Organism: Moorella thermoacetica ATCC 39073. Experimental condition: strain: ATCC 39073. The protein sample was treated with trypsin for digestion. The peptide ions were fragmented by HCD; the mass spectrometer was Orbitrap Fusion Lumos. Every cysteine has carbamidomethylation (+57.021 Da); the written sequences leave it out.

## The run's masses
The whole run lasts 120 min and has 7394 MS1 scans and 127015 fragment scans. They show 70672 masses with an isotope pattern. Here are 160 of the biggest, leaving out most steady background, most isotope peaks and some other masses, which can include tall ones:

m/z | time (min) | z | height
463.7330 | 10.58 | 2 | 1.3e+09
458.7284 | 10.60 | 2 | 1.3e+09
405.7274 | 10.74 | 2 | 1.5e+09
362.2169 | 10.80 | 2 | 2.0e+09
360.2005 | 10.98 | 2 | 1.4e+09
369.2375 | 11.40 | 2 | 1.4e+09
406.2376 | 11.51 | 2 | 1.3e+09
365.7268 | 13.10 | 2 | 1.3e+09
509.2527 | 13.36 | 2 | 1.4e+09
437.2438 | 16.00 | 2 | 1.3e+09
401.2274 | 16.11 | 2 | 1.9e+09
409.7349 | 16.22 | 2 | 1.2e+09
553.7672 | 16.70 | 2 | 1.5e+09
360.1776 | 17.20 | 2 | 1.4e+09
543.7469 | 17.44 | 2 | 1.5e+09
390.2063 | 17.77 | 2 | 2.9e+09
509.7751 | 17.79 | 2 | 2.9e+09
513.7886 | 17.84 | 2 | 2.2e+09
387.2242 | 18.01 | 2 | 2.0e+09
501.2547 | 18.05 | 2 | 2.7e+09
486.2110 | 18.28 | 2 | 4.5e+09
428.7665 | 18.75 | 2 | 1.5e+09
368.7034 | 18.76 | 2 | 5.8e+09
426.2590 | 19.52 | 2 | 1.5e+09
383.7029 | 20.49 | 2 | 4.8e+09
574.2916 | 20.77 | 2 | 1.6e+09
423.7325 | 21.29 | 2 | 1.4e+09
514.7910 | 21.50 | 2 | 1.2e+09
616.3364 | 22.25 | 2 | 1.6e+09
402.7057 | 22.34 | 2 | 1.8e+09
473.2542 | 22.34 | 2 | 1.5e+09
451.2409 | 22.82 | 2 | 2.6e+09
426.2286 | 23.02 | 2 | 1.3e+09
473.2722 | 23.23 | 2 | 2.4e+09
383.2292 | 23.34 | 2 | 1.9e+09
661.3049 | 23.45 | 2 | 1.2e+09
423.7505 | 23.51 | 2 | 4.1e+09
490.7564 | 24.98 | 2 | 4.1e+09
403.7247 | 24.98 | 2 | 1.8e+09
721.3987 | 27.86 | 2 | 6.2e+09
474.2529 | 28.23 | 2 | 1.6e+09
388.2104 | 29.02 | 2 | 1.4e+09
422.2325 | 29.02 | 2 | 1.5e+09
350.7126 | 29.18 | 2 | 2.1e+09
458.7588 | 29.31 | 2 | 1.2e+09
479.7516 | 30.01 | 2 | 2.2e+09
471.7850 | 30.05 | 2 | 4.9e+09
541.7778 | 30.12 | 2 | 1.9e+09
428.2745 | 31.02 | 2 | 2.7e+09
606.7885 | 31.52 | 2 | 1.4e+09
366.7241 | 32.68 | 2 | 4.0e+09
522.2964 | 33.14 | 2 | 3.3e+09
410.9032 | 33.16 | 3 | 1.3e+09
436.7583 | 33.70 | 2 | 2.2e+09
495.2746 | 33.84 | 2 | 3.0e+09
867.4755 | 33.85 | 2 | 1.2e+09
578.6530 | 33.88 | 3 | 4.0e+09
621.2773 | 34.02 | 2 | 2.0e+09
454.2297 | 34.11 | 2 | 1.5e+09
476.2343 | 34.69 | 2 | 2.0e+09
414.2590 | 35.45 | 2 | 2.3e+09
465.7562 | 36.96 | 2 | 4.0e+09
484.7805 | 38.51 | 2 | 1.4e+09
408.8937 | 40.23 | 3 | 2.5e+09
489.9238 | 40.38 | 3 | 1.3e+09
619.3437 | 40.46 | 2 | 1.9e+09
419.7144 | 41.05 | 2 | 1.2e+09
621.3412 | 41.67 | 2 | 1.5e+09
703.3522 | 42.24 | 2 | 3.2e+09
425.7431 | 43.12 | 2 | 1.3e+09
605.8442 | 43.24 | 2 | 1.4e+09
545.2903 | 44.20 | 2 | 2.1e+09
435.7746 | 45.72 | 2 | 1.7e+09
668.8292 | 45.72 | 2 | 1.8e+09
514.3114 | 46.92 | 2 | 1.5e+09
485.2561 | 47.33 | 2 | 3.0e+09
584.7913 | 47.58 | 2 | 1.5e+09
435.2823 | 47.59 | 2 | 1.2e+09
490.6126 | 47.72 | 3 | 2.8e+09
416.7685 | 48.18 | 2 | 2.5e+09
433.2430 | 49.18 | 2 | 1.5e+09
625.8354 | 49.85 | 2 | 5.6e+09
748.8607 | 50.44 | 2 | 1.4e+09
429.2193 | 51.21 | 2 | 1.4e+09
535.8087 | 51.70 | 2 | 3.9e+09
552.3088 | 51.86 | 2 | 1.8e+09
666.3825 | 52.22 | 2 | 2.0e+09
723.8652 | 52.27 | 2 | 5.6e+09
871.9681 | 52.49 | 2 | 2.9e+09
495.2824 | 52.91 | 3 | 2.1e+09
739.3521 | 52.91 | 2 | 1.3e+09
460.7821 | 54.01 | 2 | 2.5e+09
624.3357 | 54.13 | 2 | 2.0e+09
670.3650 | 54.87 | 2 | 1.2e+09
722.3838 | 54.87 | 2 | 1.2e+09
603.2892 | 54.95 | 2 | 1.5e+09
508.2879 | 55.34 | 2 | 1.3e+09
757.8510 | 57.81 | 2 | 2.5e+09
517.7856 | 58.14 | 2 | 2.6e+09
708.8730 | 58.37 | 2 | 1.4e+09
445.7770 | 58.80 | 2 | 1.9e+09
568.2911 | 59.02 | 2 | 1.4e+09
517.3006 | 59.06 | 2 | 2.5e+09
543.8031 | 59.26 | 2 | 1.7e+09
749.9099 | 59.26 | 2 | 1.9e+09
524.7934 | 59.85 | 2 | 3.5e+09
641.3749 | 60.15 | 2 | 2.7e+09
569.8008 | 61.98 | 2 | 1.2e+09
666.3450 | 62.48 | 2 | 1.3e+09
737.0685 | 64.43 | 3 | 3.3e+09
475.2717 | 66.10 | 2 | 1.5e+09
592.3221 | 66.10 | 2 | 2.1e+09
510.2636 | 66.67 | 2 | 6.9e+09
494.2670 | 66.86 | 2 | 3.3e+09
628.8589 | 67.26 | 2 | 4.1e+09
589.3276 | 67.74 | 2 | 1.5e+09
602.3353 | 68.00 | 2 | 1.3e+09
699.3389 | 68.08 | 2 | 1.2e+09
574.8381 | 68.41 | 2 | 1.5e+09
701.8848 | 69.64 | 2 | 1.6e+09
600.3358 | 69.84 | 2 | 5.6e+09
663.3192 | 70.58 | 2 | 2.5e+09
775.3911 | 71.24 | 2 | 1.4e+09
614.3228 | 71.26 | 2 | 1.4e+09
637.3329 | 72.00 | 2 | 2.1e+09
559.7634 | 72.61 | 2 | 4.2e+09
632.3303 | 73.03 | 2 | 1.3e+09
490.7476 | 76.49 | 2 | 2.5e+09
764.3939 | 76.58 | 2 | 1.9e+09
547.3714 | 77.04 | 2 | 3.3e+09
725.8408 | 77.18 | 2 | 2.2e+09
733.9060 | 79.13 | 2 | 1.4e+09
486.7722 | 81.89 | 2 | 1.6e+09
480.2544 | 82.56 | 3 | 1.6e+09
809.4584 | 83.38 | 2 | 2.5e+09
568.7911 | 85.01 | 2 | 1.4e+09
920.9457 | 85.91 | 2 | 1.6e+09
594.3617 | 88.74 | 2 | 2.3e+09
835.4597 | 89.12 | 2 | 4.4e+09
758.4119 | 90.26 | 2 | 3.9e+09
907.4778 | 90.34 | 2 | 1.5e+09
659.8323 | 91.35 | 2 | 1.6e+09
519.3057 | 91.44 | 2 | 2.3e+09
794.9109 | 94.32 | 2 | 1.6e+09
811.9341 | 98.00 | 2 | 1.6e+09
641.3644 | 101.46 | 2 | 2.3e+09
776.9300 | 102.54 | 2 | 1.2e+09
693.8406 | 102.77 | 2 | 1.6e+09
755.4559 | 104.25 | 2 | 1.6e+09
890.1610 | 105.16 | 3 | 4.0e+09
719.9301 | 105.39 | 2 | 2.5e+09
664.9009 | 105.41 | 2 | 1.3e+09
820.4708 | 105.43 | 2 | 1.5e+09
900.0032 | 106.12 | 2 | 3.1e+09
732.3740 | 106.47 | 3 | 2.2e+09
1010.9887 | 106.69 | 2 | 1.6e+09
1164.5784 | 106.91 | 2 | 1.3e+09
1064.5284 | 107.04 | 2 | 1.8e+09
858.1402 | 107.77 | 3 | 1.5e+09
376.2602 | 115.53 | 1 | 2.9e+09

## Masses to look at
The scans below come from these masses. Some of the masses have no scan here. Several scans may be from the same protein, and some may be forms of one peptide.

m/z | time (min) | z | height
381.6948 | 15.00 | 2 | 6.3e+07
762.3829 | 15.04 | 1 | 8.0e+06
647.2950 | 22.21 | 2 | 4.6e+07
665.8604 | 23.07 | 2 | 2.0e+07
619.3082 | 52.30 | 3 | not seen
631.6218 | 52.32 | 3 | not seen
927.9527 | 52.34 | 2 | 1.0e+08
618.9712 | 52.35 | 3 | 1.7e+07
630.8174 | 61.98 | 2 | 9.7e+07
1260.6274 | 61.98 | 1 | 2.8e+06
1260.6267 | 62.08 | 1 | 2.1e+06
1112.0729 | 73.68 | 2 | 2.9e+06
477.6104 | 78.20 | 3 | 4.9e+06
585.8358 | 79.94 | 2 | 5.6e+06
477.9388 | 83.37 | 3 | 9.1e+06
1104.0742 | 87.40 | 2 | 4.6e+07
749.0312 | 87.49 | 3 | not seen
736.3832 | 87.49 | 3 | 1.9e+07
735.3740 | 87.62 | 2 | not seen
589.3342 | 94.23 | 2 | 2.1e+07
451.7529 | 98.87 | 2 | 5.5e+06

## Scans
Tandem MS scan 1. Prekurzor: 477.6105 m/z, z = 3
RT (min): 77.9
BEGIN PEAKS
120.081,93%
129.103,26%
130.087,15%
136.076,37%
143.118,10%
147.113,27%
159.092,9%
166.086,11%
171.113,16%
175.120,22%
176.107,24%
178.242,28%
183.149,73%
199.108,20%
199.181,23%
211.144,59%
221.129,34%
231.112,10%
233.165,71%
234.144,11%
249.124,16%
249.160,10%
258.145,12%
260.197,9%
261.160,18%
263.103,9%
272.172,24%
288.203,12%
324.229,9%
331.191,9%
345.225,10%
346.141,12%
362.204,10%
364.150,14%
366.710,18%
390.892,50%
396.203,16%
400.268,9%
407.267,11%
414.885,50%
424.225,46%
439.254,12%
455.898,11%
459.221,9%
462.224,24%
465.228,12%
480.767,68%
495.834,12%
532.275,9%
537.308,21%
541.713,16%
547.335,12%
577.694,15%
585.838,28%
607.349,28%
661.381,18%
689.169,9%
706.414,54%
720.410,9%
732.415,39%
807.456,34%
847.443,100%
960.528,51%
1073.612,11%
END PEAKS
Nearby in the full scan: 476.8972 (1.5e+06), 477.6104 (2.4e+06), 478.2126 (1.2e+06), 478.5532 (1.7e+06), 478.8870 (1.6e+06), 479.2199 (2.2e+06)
Marked peaks: y1 +R = 175.120, y2 +P = 272.172, y3 +K = 400.268, y4 +F = 547.335, y5 +N = 661.381, y5^2 = 331.191, y6 +A = 732.415, y6^2 = 366.710, y7 +D = 847.443, y7^2 = 424.225, y8 +I = 960.528, y8^2 = 480.767, y9 +L = 1073.612, y9^2 = 537.308, y10^2 +P = 585.838, y10^3 = 390.892, b2 +LF = 261.160, a2 = 233.165, PL-CO internal = 183.149, PL internal = 211.144, PLI internal = 324.229, PLID internal = 439.254, immonium F = 120.081
Possible identities:
- LFPLIDANFKPR: 0.75
- LFPIIDANFKPR: 0.20
Probably mixed in: FTVAEFIK [z=2] - y1 = 147.113, b2 = 249.124, y2 = 260.197, y3 = 407.267, y5 = 607.349, y6 = 706.414, y7 = 807.456

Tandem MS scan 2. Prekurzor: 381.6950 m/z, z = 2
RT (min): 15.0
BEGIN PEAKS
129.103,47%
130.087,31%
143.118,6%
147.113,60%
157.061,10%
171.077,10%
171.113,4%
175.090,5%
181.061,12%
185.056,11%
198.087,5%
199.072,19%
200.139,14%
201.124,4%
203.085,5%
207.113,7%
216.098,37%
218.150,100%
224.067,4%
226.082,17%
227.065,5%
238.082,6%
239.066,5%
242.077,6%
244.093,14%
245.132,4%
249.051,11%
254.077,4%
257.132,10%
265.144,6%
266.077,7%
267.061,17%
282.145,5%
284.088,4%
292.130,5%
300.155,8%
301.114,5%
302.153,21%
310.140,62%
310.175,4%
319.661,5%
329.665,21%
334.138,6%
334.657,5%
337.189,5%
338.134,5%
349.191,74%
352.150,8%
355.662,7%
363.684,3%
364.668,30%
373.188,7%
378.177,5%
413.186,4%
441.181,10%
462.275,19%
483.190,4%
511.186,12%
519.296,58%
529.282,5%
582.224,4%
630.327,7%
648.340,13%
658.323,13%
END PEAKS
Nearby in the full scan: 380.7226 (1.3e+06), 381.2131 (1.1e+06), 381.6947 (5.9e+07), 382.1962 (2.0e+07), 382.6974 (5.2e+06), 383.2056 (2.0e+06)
Marked peaks: y1 +K = 147.113, y2 +A = 218.150, y3 +M = 349.191, y4 +L = 462.275, y5 +G = 519.296, y6 +E = 648.340, b2 +NE = 244.093, b3 +G = 301.114, y1-H2O = 129.103, y1-NH3 = 130.087, y2-H2O = 200.139, y2-NH3 = 201.124, y6-H2O = 630.327, b2-H2O = 226.082, b2-NH3 = 227.065, b3-NH3 = 284.088, a2 = 216.098, GL-CO internal = 143.118, GL internal = 171.113, MA-CO internal = 175.090, MA internal = 203.085, LM internal = 245.132, EGL-H2O internal = 282.145, EGL internal = 300.155, GLM internal = 302.153, GLMA internal = 373.188
Possible identities:
- NEGLMAK: 0.99

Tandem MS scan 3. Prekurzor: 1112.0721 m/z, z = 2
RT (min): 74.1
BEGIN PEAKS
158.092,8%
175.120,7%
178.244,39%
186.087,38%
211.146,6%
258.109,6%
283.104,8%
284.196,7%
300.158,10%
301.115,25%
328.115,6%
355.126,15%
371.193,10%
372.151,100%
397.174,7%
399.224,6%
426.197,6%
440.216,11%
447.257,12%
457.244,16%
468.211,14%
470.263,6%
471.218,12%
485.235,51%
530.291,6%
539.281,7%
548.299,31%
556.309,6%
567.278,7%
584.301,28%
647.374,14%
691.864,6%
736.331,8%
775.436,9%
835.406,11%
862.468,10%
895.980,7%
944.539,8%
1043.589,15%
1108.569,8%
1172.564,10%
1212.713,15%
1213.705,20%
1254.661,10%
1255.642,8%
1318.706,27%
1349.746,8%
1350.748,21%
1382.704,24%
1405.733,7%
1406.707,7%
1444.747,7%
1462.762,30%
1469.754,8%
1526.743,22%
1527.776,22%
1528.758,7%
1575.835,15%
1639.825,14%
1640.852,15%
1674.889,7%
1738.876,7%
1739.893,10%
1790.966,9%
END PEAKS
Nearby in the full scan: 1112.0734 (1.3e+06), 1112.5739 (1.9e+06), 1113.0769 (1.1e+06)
Marked peaks: y4 = 447.257, y5 +T = 548.299, y6 +V = 647.374, y7 +Q = 775.436, y8 +S = 862.468, y10 +YM[Oxidation] = 1172.564, y12 +PI = 1382.704, y12^2 = 691.864, y13 +S = 1469.754, y14 +G = 1526.743, y15 +I = 1639.825, y16 +V = 1738.876, b2 +NA = 186.087, b3 +D = 301.115, b4 +A = 372.151, b5 +I = 485.235, b6 +V = 584.301, y5-H2O = 530.291, y10-CH4SO = 1108.569, y12-CH4SO = 1318.706, y13-CH4SO = 1405.733, y14-CH4SO = 1462.762, y15-CH4SO = 1575.835, b3-H2O = 283.104, b4-NH3 = 355.126, b5-NH3 = 468.211, b6-NH3 = 567.278, a2 = 158.092, a5 = 457.244, a6 = 556.309, PI internal = 211.146, ADA internal = 258.109, AIV internal = 284.196, DAI internal = 300.158, ADAI internal = 371.193, DAIV internal = 399.224, PIYM[Oxidation]SQ internal = 736.331, y16 13C = 1739.893
Possible identities:
- NADAIVIGSPIYM[Oxidation]SQVTAQTK: 0.99

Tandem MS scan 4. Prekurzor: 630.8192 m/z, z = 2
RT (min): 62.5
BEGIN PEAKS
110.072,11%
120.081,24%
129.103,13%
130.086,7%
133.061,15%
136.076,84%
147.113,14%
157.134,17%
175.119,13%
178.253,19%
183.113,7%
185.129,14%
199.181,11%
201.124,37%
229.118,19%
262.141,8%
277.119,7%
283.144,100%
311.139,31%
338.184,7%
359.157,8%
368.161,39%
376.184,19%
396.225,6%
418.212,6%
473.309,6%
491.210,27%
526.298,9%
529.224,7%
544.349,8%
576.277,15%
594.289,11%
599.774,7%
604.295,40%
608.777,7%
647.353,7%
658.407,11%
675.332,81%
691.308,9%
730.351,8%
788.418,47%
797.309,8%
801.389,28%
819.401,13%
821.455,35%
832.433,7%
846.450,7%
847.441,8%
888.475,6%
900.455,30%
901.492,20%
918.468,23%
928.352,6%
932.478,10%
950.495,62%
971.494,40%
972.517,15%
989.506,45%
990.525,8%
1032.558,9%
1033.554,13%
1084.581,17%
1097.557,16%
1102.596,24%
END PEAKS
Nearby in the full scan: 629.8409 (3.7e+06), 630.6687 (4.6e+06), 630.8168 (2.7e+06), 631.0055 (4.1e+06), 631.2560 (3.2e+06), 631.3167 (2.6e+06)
Marked peaks: y1 +K = 147.113, y4 +NVL = 473.309, y5 +A = 544.349, y7 +YN = 821.455, y8 +E = 950.495, y9 +F = 1097.557, b2 +YF = 311.139, y1-H2O = 129.103, y1-NH3 = 130.086, y8-H2O = 932.478, a2 = 283.144, immonium F = 120.081, immonium Y = 136.076
Possible identities:
- YFEYNANVLK: 0.99
Probably mixed in: EVVEHPGAVAIIALDNDK [z=3] - b2 = 229.118, y2 = 262.141, y3 = 376.184, y4 = 491.210, b5 = 594.289, y5 = 604.295, y6 = 675.332, y7 = 788.418, b8 = 819.401, b9 = 918.468, b10 = 989.506, b11 = 1102.596

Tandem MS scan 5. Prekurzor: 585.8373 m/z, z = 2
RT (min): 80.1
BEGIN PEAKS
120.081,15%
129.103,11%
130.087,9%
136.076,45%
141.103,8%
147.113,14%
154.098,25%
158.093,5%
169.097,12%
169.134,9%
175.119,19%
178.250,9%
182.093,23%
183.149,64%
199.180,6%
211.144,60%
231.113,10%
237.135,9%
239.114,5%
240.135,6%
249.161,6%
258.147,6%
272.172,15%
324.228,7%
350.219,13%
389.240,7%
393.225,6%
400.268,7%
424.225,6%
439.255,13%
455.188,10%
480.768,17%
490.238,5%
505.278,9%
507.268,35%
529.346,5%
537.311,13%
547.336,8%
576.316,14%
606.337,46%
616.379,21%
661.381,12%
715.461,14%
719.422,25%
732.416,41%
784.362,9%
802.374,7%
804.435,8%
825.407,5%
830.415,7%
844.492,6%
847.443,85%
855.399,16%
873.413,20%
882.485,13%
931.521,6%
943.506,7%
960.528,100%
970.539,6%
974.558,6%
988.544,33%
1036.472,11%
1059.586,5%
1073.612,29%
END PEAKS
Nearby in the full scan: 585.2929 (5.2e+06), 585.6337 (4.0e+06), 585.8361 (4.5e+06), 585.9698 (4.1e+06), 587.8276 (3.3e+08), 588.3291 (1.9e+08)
Marked peaks: y1 +R = 175.119, y2 +P = 272.172, y3 +K = 400.268, y4 +F = 547.336, y5 +N = 661.381, y6 +A = 732.416, y7 +D = 847.443, y7^2 = 424.225, y8 +I = 960.528, y8^2 = 480.768, y9 +L = 1073.612, y9^2 = 537.311, b2 +PL = 211.144, b3 +I = 324.228, b4 +D = 439.255, y1-NH3 = 158.093, y7-NH3 = 830.415, y8-NH3 = 943.506, a2 = 183.149, immonium F = 120.081
Possible identities:
- PLIDANFKPR: 0.70
- PIIDANFKPR: 0.25

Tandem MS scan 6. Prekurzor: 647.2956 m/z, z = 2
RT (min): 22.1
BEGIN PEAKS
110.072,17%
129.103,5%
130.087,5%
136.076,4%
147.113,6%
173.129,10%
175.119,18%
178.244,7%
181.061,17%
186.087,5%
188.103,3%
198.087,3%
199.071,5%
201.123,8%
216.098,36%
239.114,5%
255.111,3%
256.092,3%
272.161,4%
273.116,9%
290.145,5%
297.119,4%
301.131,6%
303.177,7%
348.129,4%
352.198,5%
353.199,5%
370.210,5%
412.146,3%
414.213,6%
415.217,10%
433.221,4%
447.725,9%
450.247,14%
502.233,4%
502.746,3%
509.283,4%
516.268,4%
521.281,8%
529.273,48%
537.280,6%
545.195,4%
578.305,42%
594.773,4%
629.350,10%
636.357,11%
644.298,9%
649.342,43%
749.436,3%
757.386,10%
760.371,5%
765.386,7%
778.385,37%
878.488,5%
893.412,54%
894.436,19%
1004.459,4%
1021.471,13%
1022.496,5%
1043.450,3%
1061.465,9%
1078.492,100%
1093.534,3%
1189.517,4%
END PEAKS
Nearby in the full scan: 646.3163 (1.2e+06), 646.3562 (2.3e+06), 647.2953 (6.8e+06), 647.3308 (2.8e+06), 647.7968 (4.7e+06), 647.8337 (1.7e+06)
Marked peaks: y1 +R = 175.119, y2 +Q = 303.177, y3 +F = 450.247, y4 +A = 521.281, y5 +G = 578.305, y6 +A = 649.342, y7 +E = 778.385, y8 +D = 893.412, y9 +Q = 1021.471, y10 +G = 1078.492, b2 +SQ = 216.098, b3 +G = 273.116, y3-NH3 = 433.221, y7-H2O = 760.371, y9-H2O^2 = 502.233, y10-NH3 = 1061.465, y11-NH3 = 1189.517, y11-H2O^2 = 594.773, b2-H2O = 198.087, b2-NH3 = 199.071, b3-H2O = 255.111, b3-NH3 = 256.092, a2 = 188.103, QG internal = 186.087
Possible identities:
- SQGQDEAGAFQR: 0.99

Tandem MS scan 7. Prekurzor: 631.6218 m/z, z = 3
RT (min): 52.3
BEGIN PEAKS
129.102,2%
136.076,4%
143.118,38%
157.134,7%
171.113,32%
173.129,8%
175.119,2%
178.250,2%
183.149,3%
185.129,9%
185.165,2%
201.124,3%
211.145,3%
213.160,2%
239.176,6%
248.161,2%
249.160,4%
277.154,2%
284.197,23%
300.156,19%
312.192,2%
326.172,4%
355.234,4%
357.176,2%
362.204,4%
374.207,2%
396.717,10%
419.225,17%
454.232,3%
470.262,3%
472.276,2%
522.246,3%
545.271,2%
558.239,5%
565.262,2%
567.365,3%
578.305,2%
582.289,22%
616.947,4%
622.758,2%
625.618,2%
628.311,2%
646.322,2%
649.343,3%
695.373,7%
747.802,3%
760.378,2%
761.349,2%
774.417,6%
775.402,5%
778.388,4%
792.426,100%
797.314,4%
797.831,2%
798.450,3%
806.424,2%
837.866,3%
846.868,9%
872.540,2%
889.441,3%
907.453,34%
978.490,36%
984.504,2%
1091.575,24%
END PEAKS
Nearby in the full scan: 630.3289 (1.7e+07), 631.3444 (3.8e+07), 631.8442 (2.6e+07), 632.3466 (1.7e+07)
Marked peaks: y1 +R = 175.119, y5 = 578.305, y7 +EA = 778.388, y11^2 = 622.758, y13^2 +YS = 747.802, y15^2 +VV = 846.868, b2 +TV = 201.124, y15-H2O^2 = 837.866, a2 = 173.129, prec-H2O^3 = 625.618, immonium Y = 136.076
Possible identities:
- TVVVYSQGQDEAGAFQR with a calcium ion in place of two protons (+37.947 Da) (unlocalised): 0.40

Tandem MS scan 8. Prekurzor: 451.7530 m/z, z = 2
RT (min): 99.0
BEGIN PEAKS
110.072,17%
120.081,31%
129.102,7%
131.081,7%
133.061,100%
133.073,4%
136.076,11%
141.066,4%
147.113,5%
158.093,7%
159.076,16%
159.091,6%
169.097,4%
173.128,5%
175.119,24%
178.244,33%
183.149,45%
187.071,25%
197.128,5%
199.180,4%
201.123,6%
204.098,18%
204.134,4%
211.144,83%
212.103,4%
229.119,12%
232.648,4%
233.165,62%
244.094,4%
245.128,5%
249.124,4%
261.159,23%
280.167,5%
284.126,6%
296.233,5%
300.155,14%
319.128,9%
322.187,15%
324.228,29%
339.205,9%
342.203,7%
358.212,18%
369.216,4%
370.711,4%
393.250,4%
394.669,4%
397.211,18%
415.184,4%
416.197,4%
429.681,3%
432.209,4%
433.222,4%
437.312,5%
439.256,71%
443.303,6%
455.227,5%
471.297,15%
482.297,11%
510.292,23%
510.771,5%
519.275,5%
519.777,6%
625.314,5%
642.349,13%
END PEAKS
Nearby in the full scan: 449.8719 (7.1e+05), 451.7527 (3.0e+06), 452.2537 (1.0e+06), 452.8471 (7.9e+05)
Marked peaks: y1 +N = 133.061, y2 +A = 204.098, y3 +D = 319.128, y4 +I = 432.209, y6 +PL = 642.349, b2 +LF = 261.159, b3 +P = 358.212, b4 +L = 471.297, y2-NH3 = 187.071, y4-NH3 = 415.184, y6-NH3 = 625.314, a2 = 233.165, a4 = 443.303, IDA internal = 300.155, PLI internal = 324.228, LID internal = 342.203, PLID internal = 439.256, PLIDA internal = 510.292, immonium F = 120.081
Possible identities:
- LFPLIDAN: 0.70
- LFPIIDAN: 0.25

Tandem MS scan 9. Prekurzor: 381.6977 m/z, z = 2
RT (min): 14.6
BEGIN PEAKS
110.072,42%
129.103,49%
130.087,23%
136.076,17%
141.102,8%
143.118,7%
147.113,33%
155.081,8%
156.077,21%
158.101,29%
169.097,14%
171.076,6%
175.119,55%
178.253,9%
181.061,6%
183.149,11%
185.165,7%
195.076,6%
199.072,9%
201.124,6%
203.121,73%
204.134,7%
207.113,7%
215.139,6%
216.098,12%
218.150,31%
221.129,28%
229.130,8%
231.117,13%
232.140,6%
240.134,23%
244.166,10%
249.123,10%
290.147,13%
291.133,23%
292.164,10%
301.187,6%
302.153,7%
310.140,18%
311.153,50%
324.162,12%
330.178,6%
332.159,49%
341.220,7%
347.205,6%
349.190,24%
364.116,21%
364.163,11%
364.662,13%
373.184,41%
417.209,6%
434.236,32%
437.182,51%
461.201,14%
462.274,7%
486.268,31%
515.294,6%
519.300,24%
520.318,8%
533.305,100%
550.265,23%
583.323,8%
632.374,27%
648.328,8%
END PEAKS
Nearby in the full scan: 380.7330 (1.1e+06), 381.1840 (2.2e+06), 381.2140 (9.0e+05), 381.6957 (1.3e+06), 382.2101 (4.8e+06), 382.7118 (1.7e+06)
The same precursor as scan 2 and at about the same time. The peaks in common include scan 2's y1, y2, y3, y4 and y5.
Marked peaks: y1 +K = 147.113, y2 +A = 218.150, y3 +M = 349.190, y4 +L = 462.274, y5 +G = 519.300, y1-H2O = 129.103, y1-NH3 = 130.087, y2-NH3 = 201.124, a2 = 216.098, prec-NH3^2 = 373.184, GLM internal = 302.153
Possible identities:
- NEGLMAK: 0.90

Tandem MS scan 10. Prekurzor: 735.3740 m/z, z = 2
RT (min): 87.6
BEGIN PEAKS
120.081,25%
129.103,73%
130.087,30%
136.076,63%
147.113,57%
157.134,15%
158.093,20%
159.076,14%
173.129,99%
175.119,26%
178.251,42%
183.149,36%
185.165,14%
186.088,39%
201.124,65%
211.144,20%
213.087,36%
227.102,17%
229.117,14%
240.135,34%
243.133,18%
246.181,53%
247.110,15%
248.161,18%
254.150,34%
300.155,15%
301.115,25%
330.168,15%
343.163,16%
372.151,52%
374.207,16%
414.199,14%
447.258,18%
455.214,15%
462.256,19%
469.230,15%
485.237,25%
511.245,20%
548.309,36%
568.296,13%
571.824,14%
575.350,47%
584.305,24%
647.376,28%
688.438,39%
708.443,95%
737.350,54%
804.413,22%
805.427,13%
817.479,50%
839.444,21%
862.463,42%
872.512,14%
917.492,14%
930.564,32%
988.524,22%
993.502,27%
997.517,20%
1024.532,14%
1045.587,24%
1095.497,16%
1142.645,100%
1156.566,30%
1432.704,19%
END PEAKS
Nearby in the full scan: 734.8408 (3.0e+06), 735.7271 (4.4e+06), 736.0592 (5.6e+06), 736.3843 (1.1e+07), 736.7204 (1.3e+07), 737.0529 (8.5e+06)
Compared with scan 3, the neutral mass is about 753.40 Da lighter. The peaks in common include that scan's y4, y5, y6 and y8.
Marked peaks: y1 +K = 147.113, y2 +T = 248.161, y4 +AQ = 447.258, y5 +T = 548.309, y6 +V = 647.376, y8 +SQ = 862.463, y1-H2O = 129.103, y1-NH3 = 130.087, immonium Y = 136.076
Possible identities:
- SPIYM[Oxidation]SQVTAQTK: 0.75
- SIPYM[Oxidation]SQVTAQTK: 0.05

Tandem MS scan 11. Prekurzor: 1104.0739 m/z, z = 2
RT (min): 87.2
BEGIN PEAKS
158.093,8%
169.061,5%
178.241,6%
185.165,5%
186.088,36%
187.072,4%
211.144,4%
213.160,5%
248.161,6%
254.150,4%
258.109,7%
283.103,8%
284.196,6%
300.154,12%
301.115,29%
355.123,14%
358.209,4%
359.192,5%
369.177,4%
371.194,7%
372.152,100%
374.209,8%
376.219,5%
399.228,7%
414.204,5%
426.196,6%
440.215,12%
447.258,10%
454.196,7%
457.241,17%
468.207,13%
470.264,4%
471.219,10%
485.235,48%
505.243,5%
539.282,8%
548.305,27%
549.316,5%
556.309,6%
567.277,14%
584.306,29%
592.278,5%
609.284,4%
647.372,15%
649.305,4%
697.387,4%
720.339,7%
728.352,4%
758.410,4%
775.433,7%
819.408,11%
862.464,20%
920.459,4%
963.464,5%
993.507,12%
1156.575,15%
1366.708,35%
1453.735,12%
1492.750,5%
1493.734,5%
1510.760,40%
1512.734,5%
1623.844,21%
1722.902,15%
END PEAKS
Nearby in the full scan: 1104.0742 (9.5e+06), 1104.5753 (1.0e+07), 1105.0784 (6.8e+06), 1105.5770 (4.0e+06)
Compared with scan 3, the neutral mass is about 16.00 Da lighter. The peaks in common include that scan's b4, b5, b6, y4, y5, y6, y7 and y8. Shifted by that mass: that scan's y10 to 1156.575, y12 to 1366.708, y13 to 1453.735, y14 to 1510.760, y15 to 1623.844.
Marked peaks: y2 +TK = 248.161, y3 +Q = 376.219, y4 +A = 447.258, y5 +T = 548.305, y6 +V = 647.372, y7 +Q = 775.433, y8 +S = 862.464, y9 +M = 993.507, y10 +Y = 1156.575, y12 +PI = 1366.708, y13 +S = 1453.735, y14 +G = 1510.760, y15 +I = 1623.844, y16 +V = 1722.902, b2 +NA = 186.088, b3 +D = 301.115, b4 +A = 372.152, b5 +I = 485.235, b6 +V = 584.306, b7 +I = 697.387, y3-H2O = 358.209, y3-NH3 = 359.192, y7-NH3 = 758.410, y14-H2O = 1492.750, y14-NH3 = 1493.734, b2-NH3 = 169.061, b3-H2O = 283.103, b4-NH3 = 355.123, b5-NH3 = 468.207, b6-NH3 = 567.277, a2 = 158.093, a5 = 457.241, a6 = 556.309, IV-CO internal = 185.165, AD internal = 187.072, PI internal = 211.144, IV internal = 213.160, ADA internal = 258.109, AIV internal = 284.196, DAI internal = 300.154, ADAI internal = 371.194, PIY internal = 374.209, DAIV internal = 399.228, PIYMS internal = 592.278, PIYMSQ internal = 720.339
Possible identities:
- NADAIVIGSPIYMSQVTAQTK: 0.99

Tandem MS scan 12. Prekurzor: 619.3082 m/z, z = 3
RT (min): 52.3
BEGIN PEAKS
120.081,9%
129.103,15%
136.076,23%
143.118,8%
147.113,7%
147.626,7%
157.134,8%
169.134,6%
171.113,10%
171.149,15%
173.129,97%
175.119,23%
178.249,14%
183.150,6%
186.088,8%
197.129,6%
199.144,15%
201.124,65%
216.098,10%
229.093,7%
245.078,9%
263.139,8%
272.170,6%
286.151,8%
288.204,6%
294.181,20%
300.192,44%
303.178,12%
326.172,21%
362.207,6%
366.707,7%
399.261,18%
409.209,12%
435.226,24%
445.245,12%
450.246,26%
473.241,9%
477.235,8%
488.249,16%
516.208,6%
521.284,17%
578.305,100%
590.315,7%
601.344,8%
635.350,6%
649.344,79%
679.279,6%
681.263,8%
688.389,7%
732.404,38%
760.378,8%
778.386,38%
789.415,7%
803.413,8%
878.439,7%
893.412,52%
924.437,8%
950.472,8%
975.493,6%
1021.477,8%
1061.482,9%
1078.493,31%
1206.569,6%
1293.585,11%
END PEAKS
Marked peaks: y1 +R = 175.119, y2 +Q = 303.178, y3 +F = 450.246, y4 +A = 521.284, y5 +G = 578.305, y7 +EA = 778.386, y8 +D = 893.412, y9 +Q = 1021.477, y10 +G = 1078.493, y12 +SQ = 1293.585, b2 +TV = 201.124, b3 +V = 300.192, b4 +V = 399.261, b11 = 1206.569, y2-NH3 = 286.151, a2 = 173.129, VV-CO internal = 171.149, QG internal = 186.088, VV internal = 199.144, SQ internal = 216.098, DE internal = 245.078, VY internal = 263.139, VVY internal = 362.207, immonium F = 120.081, immonium Y = 136.076
Possible identities:
- TVVVYSQGQDEAGAFQR via the M+1 peak: 0.99

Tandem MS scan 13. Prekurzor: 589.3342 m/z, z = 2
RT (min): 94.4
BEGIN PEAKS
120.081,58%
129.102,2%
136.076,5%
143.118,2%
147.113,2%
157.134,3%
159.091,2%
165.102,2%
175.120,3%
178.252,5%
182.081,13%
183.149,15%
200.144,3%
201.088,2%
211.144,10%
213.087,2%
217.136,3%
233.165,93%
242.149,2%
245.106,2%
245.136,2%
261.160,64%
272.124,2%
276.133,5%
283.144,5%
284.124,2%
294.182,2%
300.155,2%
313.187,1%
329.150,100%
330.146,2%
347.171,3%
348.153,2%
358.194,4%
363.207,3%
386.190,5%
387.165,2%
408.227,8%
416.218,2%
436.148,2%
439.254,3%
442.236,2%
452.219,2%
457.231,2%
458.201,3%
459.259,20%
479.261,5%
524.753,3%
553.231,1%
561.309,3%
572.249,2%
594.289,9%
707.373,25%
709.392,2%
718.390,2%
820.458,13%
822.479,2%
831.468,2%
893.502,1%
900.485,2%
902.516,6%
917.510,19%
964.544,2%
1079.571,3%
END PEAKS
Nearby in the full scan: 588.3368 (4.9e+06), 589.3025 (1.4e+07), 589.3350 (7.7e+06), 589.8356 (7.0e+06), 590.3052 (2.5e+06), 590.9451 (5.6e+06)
Marked peaks: y1 +K = 147.113, y2 +F = 294.182, y3 +N = 408.227, y4 +A = 479.261, y5 +D = 594.289, y6 +I = 707.373, y7 +L = 820.458, y8 +P = 917.510, y8^2 = 459.259, b2 +LF = 261.160, y1-H2O = 129.102, y8-NH3 = 900.485, a2 = 233.165, PL-CO internal = 183.149, PL internal = 211.144, IDA internal = 300.155, PLID internal = 439.254, immonium F = 120.081
Possible identities:
- LFPLIDANFK: 0.70
- LFPIIDANFK: 0.25

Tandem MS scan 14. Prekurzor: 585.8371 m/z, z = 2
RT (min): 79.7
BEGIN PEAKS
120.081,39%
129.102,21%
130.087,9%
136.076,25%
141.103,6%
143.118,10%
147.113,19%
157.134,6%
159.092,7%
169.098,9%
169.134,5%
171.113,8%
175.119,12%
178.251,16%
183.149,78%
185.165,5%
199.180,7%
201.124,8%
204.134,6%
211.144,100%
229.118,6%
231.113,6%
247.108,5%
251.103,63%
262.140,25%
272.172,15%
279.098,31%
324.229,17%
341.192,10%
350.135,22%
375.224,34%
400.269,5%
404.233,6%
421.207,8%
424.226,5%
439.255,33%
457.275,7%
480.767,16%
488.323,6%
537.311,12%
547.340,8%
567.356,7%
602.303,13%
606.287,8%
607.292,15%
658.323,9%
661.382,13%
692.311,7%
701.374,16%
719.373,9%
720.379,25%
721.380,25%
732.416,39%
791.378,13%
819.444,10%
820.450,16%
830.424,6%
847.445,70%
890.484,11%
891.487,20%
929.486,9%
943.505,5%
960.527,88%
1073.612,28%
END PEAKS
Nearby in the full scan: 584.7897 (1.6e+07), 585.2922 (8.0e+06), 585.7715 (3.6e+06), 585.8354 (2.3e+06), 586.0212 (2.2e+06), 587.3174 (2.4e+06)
Marked peaks: y1 +R = 175.119, y2 +P = 272.172, y3 +K = 400.269, y4 +F = 547.340, y5 +N = 661.382, y6 +A = 732.416, y7 +D = 847.445, y7^2 = 424.226, y8 +I = 960.527, y8^2 = 480.767, y9 +L = 1073.612, y9^2 = 537.311, b2 +PL = 211.144, b3 +I = 324.229, b4 +D = 439.255, y7-NH3 = 830.424, y8-NH3 = 943.505, a2 = 183.149, ID-CO internal = 201.124, ID internal = 229.118, immonium F = 120.081
Possible identities:
- PLIDANFKPR: 0.70
- PIIDANFKPR: 0.25

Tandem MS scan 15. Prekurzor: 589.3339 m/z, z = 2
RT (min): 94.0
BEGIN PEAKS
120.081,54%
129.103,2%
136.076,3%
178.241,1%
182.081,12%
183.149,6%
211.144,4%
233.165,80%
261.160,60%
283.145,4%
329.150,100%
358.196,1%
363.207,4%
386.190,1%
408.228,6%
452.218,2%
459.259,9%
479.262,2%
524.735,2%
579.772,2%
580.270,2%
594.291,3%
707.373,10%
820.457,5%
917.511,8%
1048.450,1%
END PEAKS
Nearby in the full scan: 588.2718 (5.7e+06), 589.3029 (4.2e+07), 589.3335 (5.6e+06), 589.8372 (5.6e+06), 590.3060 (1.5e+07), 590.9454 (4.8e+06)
Marked peaks: y3 +NFK = 408.228, y4 +A = 479.262, y5 +D = 594.291, y6 +I = 707.373, y7 +L = 820.457, y8 +P = 917.511, y8^2 = 459.259, b2 +LF = 261.160, y1-H2O = 129.103, a2 = 233.165, PL-CO internal = 183.149, PL internal = 211.144, immonium F = 120.081
Possible identities:
- LFPLIDANFK: 0.70
- LFPIIDANFK: 0.25

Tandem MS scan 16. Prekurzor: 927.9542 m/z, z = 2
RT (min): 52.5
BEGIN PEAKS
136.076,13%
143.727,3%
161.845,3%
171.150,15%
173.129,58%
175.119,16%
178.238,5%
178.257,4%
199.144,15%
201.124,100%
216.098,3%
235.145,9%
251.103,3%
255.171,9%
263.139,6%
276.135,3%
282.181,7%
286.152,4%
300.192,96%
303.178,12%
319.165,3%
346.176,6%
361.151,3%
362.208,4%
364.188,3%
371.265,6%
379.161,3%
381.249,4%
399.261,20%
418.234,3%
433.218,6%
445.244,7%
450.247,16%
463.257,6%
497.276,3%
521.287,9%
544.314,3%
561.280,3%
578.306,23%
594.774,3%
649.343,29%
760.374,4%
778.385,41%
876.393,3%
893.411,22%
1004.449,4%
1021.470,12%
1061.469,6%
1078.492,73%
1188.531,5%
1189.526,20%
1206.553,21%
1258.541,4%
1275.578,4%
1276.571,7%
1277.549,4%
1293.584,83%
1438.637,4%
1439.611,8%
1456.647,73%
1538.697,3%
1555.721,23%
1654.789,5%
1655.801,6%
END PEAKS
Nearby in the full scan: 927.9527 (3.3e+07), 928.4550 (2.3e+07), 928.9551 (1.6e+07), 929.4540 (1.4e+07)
Relative to scan 6, the neutral mass is about 561.32 Da heavier. The peaks in common include that scan's y2, y3, y4, y5, y7, y8, y9 and y10.
Marked peaks: y1 +R = 175.119, y2 +Q = 303.178, y3 +F = 450.247, y4 +A = 521.287, y5 +G = 578.306, y7 +EA = 778.385, y8 +D = 893.411, y9 +Q = 1021.470, y10 +G = 1078.492, y12 +SQ = 1293.584, y13 +Y = 1456.647, y14 +V = 1555.721, y15 +V = 1654.789, b2 +TV = 201.124, b3 +V = 300.192, b4 +V = 399.261, y2-NH3 = 286.152, y3-NH3 = 433.218, y5-NH3 = 561.280, y8-NH3 = 876.393, y9-NH3 = 1004.449, y10-NH3 = 1061.469, y11-H2O^2 = 594.774, y12-H2O = 1275.578, y13-H2O = 1438.637, y13-NH3 = 1439.611, y14-NH3 = 1538.697, b3-H2O = 282.181, b4-H2O = 381.249, b5-H2O = 544.314, a2 = 173.129, a4 = 371.265, VV-CO internal = 171.150, VV internal = 199.144, SQ internal = 216.098, VY-CO internal = 235.145, YS internal = 251.103, VY internal = 263.139, FQ internal = 276.135, YSQ-H2O internal = 361.151, VVY internal = 362.208, YSQ internal = 379.161, immonium Y = 136.076, y15 13C = 1655.801
Possible identities:
- TVVVYSQGQDEAGAFQR: 0.99

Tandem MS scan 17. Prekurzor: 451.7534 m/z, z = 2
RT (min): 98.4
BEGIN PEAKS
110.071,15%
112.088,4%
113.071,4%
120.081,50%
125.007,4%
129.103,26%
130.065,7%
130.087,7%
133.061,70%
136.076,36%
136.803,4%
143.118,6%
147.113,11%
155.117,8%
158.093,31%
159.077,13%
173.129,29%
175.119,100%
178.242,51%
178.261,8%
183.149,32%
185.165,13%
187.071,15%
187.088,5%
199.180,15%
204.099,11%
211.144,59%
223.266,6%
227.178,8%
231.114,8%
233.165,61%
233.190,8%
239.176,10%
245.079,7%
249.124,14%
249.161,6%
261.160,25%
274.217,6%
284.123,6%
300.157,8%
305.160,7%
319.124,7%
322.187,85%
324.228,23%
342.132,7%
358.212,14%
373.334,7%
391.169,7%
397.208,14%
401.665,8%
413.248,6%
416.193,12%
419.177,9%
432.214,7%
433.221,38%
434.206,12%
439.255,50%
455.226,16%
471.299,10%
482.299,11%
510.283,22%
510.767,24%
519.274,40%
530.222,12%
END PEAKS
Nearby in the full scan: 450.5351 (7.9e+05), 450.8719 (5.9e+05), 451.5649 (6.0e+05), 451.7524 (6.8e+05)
Marked peaks: y1 +N = 133.061, y2 +A = 204.099, y3 +D = 319.124, y4 +I = 432.214, b2 +LF = 261.160, b3 +P = 358.212, b4 +L = 471.299, y2-NH3 = 187.071, a2 = 233.165, IDA internal = 300.157, PLI internal = 324.228, PLID internal = 439.255, immonium F = 120.081
Possible identities:
- LFPLIDAN: 0.70
- LFPIIDAN: 0.25

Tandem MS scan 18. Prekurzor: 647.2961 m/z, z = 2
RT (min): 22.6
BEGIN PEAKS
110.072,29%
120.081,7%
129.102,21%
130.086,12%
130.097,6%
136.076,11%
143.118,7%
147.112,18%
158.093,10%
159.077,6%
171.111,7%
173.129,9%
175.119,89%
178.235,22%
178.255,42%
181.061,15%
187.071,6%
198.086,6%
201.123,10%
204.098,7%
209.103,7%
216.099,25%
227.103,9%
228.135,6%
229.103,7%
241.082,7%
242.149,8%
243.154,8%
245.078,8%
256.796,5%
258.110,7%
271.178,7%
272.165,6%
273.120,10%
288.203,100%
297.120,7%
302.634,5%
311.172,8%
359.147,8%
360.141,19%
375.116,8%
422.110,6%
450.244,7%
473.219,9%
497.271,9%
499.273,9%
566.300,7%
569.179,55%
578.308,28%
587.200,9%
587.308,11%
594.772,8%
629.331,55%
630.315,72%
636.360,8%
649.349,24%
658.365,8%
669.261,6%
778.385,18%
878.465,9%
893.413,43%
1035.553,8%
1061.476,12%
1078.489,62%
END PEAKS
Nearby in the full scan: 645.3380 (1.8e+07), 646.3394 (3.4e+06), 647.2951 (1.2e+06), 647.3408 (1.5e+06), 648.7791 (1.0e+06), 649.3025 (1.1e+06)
The same precursor as scan 6 and at about the same time. Recurring here: scan 6's b3, y1, y3, y5, y6, y7, y8 and y10.
Marked peaks: y1 +R = 175.119, y3 +FQ = 450.244, y5 +GA = 578.308, y6 +A = 649.349, y7 +E = 778.385, y8 +D = 893.413, y10 +GQ = 1078.489, b2 +SQ = 216.099, b3 +G = 273.120, y1-NH3 = 158.093, y10-NH3 = 1061.476, y11-H2O^2 = 594.772, b2-H2O = 198.086, EAG internal = 258.110, immonium F = 120.081
Possible identities:
- SQGQDEAGAFQR: 0.99

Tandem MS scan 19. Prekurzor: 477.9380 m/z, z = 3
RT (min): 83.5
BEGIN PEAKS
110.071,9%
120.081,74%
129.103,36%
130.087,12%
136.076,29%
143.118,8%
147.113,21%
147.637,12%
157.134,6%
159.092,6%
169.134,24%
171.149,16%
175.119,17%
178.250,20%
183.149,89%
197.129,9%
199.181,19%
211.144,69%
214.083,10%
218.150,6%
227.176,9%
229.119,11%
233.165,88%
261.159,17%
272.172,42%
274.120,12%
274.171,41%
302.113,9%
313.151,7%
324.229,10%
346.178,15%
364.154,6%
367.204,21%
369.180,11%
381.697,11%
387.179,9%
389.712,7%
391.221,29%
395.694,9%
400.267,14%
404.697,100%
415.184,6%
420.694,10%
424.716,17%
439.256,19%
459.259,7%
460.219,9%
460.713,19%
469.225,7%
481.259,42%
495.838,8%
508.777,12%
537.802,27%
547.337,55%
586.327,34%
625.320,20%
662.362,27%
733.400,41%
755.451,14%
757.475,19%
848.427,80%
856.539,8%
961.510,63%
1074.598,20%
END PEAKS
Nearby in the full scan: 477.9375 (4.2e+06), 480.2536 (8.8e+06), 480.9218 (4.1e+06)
Marked peaks: y1 +R = 175.119, y2 +P = 272.172, y3 +K = 400.267, y4 +F = 547.337, y4^2 = 274.171, y5 +N[Deamidated] = 662.362, y6 +A = 733.400, y6^2 = 367.204, y7 +D = 848.427, y7^2 = 424.716, y8 +I = 961.510, y8^2 = 481.259, y9 +L = 1074.598, y9^2 = 537.802, y10^2 +P = 586.327, y10^3 = 391.221, b2 +LF = 261.159, a2 = 233.165, PL-CO internal = 183.149, LI-CO internal = 199.181, PL internal = 211.144, LI internal = 227.176, ID internal = 229.119, PLI internal = 324.229, IDAN[Deamidated] internal = 415.184, PLID internal = 439.256, PLIDAN[Deamidated] internal = 625.320, immonium F = 120.081
Possible identities:
- LFPLIDAN[Deamidated]FKPR: 0.70
- LFPIIDAN[Deamidated]FKPR: 0.25

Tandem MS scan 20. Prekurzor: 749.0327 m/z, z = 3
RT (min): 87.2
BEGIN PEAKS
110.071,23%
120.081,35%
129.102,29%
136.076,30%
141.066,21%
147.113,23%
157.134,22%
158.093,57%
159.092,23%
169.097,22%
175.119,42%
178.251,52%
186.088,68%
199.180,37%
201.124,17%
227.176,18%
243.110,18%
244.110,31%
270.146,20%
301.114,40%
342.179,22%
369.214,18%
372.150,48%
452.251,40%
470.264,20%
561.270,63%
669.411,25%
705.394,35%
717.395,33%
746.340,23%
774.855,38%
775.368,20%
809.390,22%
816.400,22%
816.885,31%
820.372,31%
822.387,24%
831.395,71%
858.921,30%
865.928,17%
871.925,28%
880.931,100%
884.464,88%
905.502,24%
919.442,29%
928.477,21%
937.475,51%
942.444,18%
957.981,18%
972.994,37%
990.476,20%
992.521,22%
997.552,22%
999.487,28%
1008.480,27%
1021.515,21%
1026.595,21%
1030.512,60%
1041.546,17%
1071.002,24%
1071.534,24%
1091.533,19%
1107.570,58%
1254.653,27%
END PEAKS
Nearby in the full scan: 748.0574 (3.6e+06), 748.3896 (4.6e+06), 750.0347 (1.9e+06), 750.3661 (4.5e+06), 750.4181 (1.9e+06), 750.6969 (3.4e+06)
Marked peaks: -
Possible identities: unassigned

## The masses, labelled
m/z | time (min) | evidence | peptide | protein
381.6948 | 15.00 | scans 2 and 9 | NEGLMAK | NADPH-dependent FMN reductase (Q2RLI1)
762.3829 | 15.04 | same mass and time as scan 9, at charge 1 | NEGLMAK | NADPH-dependent FMN reductase (Q2RLI1)
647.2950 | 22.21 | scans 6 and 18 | SQGQDEAGAFQR | NADPH-dependent FMN reductase (Q2RLI1)
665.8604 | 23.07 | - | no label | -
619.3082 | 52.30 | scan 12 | TVVVYSQGQDEAGAFQR via the M+1 peak | NADPH-dependent FMN reductase (Q2RLI1)
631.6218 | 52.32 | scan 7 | TVVVYSQGQDEAGAFQR with a calcium ion in place of two protons (+37.947 Da); the site is not settled (only a guess) | NADPH-dependent FMN reductase (Q2RLI1), if the peptide is right
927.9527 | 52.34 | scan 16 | TVVVYSQGQDEAGAFQR | NADPH-dependent FMN reductase (Q2RLI1)
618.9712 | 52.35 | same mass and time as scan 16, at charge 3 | TVVVYSQGQDEAGAFQR | NADPH-dependent FMN reductase (Q2RLI1)
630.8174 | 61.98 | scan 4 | YFEYNANVLK | NADPH-dependent FMN reductase (Q2RLI1)
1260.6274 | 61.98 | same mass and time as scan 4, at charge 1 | YFEYNANVLK | NADPH-dependent FMN reductase (Q2RLI1)
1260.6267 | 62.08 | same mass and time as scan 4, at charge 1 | YFEYNANVLK | NADPH-dependent FMN reductase (Q2RLI1)
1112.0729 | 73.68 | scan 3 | NADAIVIGSPIYM[Oxidation]SQVTAQTK | NADPH-dependent FMN reductase (Q2RLI1)
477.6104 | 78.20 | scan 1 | LFPLIDANFKPR (I or L uncertain) | NADPH-dependent FMN reductase (Q2RLI1)
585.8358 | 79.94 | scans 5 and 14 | PLIDANFKPR (I or L uncertain) | NADPH-dependent FMN reductase (Q2RLI1)
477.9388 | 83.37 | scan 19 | LFPLIDAN[Deamidated]FKPR (I or L uncertain) | NADPH-dependent FMN reductase (Q2RLI1)
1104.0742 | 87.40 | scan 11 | NADAIVIGSPIYMSQVTAQTK | NADPH-dependent FMN reductase (Q2RLI1)
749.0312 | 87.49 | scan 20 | no label | -
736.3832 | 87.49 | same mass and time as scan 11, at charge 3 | NADAIVIGSPIYMSQVTAQTK | NADPH-dependent FMN reductase (Q2RLI1)
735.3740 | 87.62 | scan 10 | SPIYM[Oxidation]SQVTAQTK (uncertain) | NADPH-dependent FMN reductase (Q2RLI1), if the peptide is right
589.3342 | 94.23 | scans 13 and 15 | LFPLIDANFK (I or L uncertain) | NADPH-dependent FMN reductase (Q2RLI1)
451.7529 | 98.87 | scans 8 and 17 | LFPLIDAN (I or L uncertain) | NADPH-dependent FMN reductase (Q2RLI1)

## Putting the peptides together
- Scans 1, 2, 3, 4, 5, 6, 8, 9, 11, 12, 13, 14, 15, 16, 17, 18 and 19: 9 peptides of NADPH-dependent FMN reductase (Moth_0374, Q2RLI1). These scans cover residues 79-99, 105-116, 122-148 and 172-178 of its 188 residues. Scans 7 and 10 may belong here too.